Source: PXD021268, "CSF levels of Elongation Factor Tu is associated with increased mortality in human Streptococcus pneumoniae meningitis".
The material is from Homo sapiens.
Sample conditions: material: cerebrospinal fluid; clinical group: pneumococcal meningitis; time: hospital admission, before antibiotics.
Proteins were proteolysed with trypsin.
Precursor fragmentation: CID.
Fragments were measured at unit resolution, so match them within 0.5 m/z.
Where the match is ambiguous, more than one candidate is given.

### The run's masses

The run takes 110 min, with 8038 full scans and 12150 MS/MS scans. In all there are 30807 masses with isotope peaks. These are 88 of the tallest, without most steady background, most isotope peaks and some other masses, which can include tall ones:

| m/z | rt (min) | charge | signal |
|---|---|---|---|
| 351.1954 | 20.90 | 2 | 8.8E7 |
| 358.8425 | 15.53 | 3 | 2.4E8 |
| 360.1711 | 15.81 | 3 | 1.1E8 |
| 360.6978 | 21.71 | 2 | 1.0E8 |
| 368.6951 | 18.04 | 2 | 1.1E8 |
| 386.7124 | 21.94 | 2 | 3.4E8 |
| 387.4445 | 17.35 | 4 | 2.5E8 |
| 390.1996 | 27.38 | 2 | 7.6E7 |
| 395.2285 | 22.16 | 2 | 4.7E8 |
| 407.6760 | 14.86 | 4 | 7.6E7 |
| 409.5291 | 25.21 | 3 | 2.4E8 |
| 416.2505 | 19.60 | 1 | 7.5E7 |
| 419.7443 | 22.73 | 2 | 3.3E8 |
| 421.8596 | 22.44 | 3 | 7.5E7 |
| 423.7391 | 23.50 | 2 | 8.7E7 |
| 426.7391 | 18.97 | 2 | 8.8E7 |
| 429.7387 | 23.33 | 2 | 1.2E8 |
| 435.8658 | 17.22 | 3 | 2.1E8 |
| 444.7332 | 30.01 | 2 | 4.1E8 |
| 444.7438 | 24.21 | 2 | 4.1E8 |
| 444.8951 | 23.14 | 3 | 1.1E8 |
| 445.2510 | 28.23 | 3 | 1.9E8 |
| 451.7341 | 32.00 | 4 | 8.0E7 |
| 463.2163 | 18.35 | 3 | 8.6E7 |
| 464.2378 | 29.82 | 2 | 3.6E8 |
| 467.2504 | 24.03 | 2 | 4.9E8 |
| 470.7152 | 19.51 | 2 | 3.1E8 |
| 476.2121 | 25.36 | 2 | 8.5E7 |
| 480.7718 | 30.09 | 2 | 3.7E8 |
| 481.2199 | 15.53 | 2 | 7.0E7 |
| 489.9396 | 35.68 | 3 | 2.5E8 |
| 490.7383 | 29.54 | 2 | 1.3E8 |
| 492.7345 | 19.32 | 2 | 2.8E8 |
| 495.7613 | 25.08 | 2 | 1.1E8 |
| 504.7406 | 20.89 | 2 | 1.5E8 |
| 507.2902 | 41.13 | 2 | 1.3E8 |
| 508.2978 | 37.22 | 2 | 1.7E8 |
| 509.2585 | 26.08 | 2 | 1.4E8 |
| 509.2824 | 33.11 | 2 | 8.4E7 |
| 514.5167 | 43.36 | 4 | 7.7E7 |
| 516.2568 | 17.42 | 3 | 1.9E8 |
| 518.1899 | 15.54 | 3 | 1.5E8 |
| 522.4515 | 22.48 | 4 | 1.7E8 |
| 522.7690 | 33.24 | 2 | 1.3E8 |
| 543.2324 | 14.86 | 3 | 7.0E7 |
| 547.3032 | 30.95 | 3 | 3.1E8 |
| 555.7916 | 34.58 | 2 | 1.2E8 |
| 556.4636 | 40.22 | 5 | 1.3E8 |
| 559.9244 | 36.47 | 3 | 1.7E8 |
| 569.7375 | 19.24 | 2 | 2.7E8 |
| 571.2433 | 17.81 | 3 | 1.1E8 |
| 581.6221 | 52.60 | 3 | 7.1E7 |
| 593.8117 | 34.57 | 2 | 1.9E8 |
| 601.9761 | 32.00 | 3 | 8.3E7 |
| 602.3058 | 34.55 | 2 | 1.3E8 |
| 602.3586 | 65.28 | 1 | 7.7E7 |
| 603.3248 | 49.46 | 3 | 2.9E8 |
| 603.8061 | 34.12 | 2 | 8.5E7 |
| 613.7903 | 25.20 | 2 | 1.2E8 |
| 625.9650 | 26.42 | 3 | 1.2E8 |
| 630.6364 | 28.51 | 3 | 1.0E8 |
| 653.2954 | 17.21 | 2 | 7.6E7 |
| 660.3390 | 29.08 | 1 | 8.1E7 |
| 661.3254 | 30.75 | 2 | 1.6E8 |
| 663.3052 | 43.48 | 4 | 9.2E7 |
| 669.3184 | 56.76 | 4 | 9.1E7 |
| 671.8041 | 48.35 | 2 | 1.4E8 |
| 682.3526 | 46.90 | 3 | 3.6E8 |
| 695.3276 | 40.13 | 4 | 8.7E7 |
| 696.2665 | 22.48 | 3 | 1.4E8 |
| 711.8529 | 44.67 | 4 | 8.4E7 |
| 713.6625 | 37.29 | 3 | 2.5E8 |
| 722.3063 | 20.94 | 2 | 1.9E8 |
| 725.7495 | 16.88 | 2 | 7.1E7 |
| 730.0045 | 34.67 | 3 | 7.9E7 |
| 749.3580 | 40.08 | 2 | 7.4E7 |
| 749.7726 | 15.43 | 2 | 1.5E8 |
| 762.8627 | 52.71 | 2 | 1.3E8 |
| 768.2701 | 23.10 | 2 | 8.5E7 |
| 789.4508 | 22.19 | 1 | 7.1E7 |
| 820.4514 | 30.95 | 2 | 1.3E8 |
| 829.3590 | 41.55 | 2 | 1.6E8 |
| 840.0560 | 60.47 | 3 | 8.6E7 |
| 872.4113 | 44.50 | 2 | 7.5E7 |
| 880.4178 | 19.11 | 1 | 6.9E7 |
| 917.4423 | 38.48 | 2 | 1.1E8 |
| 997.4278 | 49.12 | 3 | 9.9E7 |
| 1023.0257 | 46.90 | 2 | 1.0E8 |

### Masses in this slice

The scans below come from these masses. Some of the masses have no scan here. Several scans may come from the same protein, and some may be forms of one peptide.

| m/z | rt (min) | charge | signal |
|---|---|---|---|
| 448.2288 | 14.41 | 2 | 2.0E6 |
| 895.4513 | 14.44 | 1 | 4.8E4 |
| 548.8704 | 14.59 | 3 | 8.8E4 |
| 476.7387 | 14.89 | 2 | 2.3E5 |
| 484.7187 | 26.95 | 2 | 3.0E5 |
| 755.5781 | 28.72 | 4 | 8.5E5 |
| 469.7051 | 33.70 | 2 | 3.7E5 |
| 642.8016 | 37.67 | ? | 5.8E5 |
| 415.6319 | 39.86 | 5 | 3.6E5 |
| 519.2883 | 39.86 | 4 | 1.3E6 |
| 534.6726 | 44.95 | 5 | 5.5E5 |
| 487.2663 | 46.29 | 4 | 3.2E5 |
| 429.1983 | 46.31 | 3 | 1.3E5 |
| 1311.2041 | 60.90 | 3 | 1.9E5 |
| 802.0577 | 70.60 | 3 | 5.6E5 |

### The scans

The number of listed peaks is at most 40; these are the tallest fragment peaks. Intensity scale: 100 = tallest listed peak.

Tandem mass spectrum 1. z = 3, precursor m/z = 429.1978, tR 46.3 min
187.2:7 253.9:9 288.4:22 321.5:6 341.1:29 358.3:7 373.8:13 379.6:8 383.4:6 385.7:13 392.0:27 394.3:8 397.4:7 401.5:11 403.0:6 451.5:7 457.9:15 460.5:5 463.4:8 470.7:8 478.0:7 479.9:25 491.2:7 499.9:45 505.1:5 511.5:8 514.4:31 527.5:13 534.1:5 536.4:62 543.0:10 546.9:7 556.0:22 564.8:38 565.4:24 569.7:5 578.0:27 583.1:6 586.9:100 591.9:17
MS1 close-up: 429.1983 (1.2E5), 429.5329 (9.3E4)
Peaks accounted for: a2 (187.2) | y2 (288.4) | y8²⁺ (479.9) | b9²⁺ (499.9) | y9²⁺ (536.4) | y10²⁺ (586.9)
Peptide matches:
1. ITLPDFTGDLR plus a calcium ion in place of two protons (+37.947 Da), site not determined	90%
From: Lipopolysaccharide-binding protein (LBP, P18428)

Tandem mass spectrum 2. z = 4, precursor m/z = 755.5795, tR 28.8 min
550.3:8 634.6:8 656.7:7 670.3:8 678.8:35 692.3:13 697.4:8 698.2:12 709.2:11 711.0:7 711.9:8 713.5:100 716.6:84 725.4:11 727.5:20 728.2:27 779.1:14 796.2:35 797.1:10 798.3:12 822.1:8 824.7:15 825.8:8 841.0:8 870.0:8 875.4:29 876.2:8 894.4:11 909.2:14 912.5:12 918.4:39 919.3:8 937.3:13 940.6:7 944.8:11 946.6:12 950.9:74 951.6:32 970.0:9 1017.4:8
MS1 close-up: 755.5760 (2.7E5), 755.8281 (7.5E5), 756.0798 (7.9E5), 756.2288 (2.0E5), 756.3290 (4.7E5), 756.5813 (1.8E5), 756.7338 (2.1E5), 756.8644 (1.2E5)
Peaks accounted for: none
Peptide matches: no confident match

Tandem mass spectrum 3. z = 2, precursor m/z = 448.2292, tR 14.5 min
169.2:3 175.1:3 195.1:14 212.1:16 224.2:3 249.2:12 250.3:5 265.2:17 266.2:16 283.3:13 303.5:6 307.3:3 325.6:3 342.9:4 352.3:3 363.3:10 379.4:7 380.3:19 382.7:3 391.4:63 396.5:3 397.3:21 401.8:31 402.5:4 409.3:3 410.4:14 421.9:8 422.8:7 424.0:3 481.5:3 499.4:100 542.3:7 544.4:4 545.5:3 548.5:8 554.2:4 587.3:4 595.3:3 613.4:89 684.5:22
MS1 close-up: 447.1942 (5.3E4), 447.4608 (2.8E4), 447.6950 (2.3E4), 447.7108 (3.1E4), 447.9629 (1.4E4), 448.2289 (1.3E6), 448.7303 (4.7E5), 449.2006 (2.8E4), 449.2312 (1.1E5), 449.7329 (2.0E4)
Peaks accounted for: y1 (175.1) | b2-NH3 (195.1) | b2 (212.1) | b3-H2O (265.2) | b3 (283.3) | y5²⁺ (307.3) | y6²⁺ (342.9) | b4-H2O (379.4) | b4-NH3 (380.3) | y7²⁺ (391.4) | b4 (397.3) | y4 (499.4) | y5 (613.4) | y6 (684.5)
Peptide matches:
1. NPANPVQR	99%
From: Haptoglobin (HP, P00738) (or a close relative)

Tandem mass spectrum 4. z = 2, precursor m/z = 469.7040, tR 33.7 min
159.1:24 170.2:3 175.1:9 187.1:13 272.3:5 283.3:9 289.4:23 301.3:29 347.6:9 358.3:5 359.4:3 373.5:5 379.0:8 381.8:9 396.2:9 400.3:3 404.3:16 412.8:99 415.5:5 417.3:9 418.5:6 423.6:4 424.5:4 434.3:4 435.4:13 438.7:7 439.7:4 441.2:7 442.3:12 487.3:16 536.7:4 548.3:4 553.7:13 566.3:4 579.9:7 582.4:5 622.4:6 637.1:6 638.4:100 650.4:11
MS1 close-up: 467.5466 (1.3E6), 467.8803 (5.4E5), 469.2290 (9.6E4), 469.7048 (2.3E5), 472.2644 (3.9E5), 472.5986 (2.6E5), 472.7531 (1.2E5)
Peaks accounted for: imm W (159.1) | y1 (175.1) | y2-NH3 (272.3) | b3-H2O (283.3) | y2 (289.4) | b3 (301.3) | y5²⁺ (412.8) | y3-H2O (434.3) | b4 (487.3) | a5 (622.4) | y4 (638.4) | b5 (650.4)
Peptide matches:
1. GGWWYNR	99%
From: Fibrinogen beta chain (FGB, P02675)

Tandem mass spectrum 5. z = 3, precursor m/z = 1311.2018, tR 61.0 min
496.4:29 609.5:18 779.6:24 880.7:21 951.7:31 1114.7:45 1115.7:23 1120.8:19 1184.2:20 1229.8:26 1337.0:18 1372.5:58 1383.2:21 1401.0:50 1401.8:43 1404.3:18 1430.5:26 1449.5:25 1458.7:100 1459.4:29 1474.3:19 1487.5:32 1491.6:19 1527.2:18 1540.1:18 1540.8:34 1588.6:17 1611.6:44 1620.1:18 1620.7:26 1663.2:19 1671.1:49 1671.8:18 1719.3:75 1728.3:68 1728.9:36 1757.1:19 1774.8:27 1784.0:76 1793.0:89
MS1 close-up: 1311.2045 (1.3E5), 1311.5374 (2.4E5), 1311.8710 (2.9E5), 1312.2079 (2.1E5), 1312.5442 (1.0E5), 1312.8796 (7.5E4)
Peaks accounted for: y4 (496.4) | y5 (609.5) | y7 (779.6) | y8 (880.7) | y9 (951.7) | y10 (1114.7) | y10 M+1 (1115.7) | y24²⁺ (1337.0) | y25²⁺ (1372.5) | y12 (1401.8) | y27-H2O²⁺ (1449.5) | y27²⁺ or b13-NH3 (1458.7) | b25²⁺ (1491.6) | y28²⁺ (1540.1) | y29²⁺ (1620.1) | b16-H2O or y15 (1774.8)
Peptide matches:
1. (+57.02)-YQEDTC(+57.02)YGDAGSAFAVHDLEEDTWYATGILSFDK	25%
2. YQE(+57.02)DTC(+57.02)YGDAGSAFAVHDLEEDTWYATGILSFDK	5%
Positional isomers that this scan does not fully resolve.
From: Haptoglobin (HP, P00738), if the peptide is right

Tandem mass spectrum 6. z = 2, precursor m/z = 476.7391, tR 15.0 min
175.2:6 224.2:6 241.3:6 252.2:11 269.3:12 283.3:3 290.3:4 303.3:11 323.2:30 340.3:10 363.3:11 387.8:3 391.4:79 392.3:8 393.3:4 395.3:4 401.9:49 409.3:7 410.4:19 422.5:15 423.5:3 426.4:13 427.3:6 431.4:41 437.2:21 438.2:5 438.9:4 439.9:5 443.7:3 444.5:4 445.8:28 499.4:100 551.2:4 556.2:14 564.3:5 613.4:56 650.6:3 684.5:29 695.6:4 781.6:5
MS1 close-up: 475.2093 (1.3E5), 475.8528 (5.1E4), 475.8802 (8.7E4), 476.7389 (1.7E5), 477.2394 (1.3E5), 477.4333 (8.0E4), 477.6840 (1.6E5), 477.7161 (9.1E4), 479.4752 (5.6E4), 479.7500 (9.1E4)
Relative to scan 3, the neutral mass is about 57.02 Da heavier. The peaks in common include that scan's y1, y4, y5, y6 and y7²⁺. Moved by the same mass: that scan's b2 to 269.3, b3 to 340.3.
Peaks accounted for: y1 (175.2) | a2 (241.3) | b2-NH3 (252.2) | b2 (269.3) | y2 (303.3) | b3-NH3 (323.2) | b3 (340.3) | y7²⁺ (391.4) | a4 (426.4) | b4-NH3 (437.2) | b4-NH3 M+1 (438.2) | y4 (499.4) | b5 (551.2) | y5 (613.4) | y6 (684.5) | y7 (781.6)
Peptide matches:
1. (+57.02)-NPANPVQR	75%
From: Haptoglobin (HP, P00738) (or a close relative), if the peptide is right

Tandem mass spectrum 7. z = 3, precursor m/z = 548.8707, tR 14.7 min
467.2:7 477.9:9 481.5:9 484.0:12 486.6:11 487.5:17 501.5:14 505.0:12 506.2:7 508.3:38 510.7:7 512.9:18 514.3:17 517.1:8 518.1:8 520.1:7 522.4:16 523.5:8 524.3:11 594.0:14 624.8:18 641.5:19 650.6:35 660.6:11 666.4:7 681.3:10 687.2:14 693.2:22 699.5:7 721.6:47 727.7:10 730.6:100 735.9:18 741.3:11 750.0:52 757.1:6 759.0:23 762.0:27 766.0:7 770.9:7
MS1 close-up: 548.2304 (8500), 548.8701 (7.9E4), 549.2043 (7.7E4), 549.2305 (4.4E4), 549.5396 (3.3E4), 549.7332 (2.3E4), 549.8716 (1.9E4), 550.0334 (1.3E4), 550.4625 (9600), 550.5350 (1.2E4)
Peaks accounted for: b11²⁺ (624.8) | y11²⁺ (650.6) | b12²⁺ (681.3) | y12²⁺ (730.6) | b13²⁺ (750.0) | y13²⁺ (766.0)
Peptide matches:
1. NAC(+57.02)C(+57.02)TASTSQELHK with a calcium ion in place of two protons (+37.947 Da) (unlocalised)	90%
From: Folate receptor gamma (FOLR3, P41439) (or a close relative)

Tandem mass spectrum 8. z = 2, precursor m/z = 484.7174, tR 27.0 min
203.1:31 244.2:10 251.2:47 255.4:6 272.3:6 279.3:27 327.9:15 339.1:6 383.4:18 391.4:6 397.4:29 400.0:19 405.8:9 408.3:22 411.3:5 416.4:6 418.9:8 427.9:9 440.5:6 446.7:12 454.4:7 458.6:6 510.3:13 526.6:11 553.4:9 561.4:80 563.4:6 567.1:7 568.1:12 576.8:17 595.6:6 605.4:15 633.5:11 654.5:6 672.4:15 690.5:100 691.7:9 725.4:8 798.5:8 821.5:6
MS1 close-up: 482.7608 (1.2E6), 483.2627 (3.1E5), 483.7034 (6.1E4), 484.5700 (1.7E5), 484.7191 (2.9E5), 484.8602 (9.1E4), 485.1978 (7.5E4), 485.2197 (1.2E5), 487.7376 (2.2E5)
Peaks accounted for: y2 (244.2) | a2 (251.2) | b2 (279.3) | b3 (408.3) | y7²⁺ (411.3) | y5 (561.4) | y6-H2O (672.4) | y6 (690.5) | y6 M+1 (691.7) | b6 (725.4) | y7 (821.5)
Peptide matches:
1. FMEPGYPK	95%
From: Neutrophil collagenase (MMP8, P22894)

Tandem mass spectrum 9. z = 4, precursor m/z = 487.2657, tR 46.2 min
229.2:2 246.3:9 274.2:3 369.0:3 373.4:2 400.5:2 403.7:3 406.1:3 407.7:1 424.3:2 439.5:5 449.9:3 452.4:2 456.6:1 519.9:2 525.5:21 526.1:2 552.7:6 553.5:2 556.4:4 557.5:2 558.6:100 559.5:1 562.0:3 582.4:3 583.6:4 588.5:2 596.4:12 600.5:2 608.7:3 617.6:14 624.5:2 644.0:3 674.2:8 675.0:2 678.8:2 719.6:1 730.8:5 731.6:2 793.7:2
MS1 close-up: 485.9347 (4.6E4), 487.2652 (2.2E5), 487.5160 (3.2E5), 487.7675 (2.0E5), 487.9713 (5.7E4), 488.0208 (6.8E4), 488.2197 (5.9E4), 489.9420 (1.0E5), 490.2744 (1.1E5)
Peaks accounted for: a2 (246.3) | b2 (274.2) | y7²⁺ (403.7) | y8²⁺ (439.5) | y14³⁺ (525.5) | y5 (556.4) | y15³⁺ (558.6) | b5-H2O (582.4) | y16³⁺ (596.4) | y11²⁺ (617.6)
Peptide matches:
1. C(+57.02)LVNLIEKVASYGVKPR	99%
From: Complement factor B (CFB, P00751)

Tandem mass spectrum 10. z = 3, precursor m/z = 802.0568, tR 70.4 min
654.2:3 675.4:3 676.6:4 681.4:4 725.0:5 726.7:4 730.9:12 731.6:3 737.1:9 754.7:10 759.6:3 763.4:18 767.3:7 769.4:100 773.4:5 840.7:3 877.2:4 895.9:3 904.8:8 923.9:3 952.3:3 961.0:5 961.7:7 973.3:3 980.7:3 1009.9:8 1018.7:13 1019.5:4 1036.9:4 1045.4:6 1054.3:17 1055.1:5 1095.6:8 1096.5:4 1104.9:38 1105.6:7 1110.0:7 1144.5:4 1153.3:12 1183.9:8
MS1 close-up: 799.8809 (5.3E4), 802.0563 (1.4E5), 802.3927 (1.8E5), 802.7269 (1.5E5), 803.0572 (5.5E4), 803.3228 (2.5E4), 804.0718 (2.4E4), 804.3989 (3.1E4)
Peaks accounted for: y6 (675.4) | y17²⁺ (961.0) | y18²⁺ (1018.7) | y19²⁺ (1054.3) | y20²⁺ (1104.9) | y21²⁺ (1153.3)
Peptide matches:
1. VPTADLEDVLPLAEDITNILSK plus a calcium ion in place of two protons (+37.947 Da), site not determined	40%
From: Vitamin D-binding protein (GC, P02774), if the peptide is right

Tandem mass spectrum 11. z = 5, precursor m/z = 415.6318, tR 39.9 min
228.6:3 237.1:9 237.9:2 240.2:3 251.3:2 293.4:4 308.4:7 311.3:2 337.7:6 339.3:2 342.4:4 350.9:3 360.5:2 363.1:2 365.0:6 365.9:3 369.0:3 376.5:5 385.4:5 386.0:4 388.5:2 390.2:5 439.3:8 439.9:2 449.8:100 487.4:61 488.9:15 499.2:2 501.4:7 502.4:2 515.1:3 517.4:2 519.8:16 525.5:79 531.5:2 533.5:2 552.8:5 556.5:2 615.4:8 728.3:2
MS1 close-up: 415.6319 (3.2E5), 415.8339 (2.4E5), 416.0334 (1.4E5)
Peaks accounted for: y8²⁺ (439.3) | y12³⁺ (449.8) | y13³⁺ (487.4) | y9²⁺ (488.9) | b4 (501.4) | b4 M+1 (502.4) | y14³⁺ (525.5) | b5 (615.4)
Peptide matches:
1. KC(+57.02)LVNLIEKVASYGVKPR	99%
From: Complement factor B (CFB, P00751)

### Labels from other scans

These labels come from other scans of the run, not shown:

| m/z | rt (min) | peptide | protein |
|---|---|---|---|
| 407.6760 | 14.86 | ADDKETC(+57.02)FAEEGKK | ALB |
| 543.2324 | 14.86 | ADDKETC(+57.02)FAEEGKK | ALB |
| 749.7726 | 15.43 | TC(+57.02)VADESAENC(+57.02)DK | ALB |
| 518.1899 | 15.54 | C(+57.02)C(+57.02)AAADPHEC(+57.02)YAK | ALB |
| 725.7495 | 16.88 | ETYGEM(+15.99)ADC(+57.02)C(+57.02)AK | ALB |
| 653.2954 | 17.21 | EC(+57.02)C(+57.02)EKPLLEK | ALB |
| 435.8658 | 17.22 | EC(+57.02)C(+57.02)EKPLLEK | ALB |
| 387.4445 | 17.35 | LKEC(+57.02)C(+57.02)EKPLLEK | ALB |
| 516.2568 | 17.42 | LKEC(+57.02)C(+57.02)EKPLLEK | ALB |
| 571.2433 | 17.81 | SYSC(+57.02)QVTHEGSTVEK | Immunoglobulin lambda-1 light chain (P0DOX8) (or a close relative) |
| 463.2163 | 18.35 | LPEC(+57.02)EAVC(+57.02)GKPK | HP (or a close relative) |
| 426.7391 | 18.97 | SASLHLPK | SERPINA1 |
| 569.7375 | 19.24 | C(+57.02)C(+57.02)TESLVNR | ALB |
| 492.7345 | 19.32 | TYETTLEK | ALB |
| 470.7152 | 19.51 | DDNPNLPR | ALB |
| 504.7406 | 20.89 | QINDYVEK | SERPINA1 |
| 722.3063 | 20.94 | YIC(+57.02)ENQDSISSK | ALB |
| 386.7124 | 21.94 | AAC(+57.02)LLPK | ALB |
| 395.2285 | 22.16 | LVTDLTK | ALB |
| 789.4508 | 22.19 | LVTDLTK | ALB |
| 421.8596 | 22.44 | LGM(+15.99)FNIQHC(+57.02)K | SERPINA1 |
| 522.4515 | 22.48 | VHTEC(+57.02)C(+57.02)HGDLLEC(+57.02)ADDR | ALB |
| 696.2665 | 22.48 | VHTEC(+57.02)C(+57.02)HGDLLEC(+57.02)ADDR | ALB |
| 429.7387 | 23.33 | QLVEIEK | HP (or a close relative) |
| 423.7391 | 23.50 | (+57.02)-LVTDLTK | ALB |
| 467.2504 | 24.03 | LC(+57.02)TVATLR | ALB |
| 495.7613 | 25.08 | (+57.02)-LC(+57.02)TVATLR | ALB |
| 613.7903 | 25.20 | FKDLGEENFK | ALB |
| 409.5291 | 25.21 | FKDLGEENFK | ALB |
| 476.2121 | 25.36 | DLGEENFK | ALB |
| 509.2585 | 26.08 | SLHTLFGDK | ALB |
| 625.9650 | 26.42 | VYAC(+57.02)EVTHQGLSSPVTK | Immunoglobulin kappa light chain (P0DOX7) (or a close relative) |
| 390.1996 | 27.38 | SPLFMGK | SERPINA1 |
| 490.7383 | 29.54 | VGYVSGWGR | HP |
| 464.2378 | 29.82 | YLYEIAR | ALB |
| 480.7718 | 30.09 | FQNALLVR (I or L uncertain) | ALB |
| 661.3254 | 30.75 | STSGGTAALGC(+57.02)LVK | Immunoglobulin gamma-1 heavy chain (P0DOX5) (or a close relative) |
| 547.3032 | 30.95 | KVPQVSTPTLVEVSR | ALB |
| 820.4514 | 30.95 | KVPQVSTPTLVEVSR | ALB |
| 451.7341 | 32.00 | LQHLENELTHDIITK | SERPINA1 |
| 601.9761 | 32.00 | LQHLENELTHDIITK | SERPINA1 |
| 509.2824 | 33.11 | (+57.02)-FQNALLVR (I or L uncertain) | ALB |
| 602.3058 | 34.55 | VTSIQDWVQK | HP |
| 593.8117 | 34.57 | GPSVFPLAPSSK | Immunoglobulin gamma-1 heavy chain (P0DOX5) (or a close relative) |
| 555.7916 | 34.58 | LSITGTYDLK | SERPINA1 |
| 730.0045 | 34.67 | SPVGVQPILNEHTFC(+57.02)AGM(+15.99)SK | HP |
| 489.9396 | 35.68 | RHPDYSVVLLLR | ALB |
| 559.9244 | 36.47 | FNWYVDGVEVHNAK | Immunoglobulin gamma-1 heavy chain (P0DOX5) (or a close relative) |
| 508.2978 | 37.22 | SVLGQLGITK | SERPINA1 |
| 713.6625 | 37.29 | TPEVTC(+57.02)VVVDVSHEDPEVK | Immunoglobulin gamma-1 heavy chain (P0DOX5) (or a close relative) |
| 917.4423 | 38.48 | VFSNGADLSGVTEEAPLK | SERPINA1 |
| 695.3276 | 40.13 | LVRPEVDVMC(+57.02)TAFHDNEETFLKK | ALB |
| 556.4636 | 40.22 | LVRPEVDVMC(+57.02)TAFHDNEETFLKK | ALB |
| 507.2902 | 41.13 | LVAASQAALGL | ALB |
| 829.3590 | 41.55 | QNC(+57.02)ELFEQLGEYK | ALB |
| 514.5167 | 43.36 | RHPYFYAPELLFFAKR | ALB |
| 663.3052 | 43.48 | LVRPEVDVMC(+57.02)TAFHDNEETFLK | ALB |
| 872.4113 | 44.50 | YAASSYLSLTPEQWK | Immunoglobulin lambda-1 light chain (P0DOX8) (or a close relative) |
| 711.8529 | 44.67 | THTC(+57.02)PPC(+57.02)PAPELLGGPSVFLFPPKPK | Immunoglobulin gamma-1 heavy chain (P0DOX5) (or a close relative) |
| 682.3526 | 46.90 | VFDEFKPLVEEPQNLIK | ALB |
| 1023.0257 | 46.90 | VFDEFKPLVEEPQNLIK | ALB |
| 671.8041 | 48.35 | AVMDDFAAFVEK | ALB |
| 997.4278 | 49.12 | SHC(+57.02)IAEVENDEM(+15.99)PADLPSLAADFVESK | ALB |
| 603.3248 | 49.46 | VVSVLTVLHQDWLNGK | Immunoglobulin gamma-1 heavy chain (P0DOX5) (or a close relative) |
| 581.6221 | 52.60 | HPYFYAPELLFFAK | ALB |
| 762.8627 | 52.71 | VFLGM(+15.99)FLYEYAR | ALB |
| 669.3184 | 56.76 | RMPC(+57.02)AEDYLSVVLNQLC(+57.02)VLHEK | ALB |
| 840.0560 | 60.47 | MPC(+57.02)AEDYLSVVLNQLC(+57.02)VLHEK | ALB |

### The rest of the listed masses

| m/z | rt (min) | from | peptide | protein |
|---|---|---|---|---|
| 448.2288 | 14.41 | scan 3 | NPANPVQR | HP (or a close relative) |
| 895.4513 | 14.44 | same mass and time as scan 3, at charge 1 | NPANPVQR | HP (or a close relative) |
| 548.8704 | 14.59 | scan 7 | NAC(+57.02)C(+57.02)TASTSQELHK, carrying a calcium ion in place of two protons (+37.947 Da) at an undetermined site | FOLR3 (or a close relative) |
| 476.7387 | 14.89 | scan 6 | (+57.02)-NPANPVQR (uncertain) | HP (or a close relative), if the peptide is right |
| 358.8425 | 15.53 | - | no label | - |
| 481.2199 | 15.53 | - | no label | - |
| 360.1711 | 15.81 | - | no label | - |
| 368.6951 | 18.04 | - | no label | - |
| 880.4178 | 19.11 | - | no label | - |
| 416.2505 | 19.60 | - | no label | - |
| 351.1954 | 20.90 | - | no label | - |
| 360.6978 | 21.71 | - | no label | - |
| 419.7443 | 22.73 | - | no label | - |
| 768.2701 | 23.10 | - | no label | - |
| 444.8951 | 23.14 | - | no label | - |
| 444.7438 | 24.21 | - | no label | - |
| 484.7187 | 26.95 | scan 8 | FMEPGYPK | MMP8 |
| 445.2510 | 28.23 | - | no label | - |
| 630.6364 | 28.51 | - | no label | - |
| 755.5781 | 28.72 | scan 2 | no label | - |
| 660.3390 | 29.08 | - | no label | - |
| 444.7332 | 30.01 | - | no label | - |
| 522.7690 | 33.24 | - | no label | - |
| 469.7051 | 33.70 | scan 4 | GGWWYNR | FGB |
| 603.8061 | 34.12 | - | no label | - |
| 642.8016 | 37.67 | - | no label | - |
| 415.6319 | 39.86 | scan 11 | KC(+57.02)LVNLIEKVASYGVKPR | CFB |
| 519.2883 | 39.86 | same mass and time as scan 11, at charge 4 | KC(+57.02)LVNLIEKVASYGVKPR | CFB |
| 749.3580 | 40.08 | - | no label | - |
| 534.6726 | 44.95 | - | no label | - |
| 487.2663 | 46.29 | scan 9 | C(+57.02)LVNLIEKVASYGVKPR | CFB |
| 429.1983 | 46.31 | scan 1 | ITLPDFTGDLR and a calcium ion in place of two protons (+37.947 Da), position not fixed by the fragments | LBP |
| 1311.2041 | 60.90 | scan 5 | (+57.02)-YQEDTC(+57.02)YGDAGSAFAVHDLEEDTWYATGILSFDK (only a guess) | HP, if the peptide is right |
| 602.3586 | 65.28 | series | probably a PEG-type polymer or detergent, one of a series 44.026 Da apart in neutral mass | - |
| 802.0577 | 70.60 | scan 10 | VPTADLEDVLPLAEDITNILSK and a calcium ion in place of two protons (+37.947 Da), position not fixed by the fragments (only a guess) | GC, if the peptide is right |

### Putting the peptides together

- Scans 9 and 11: 2 peptides of Complement factor B (CFB, P00751). These scans cover residues 291-308 of its 764 residues.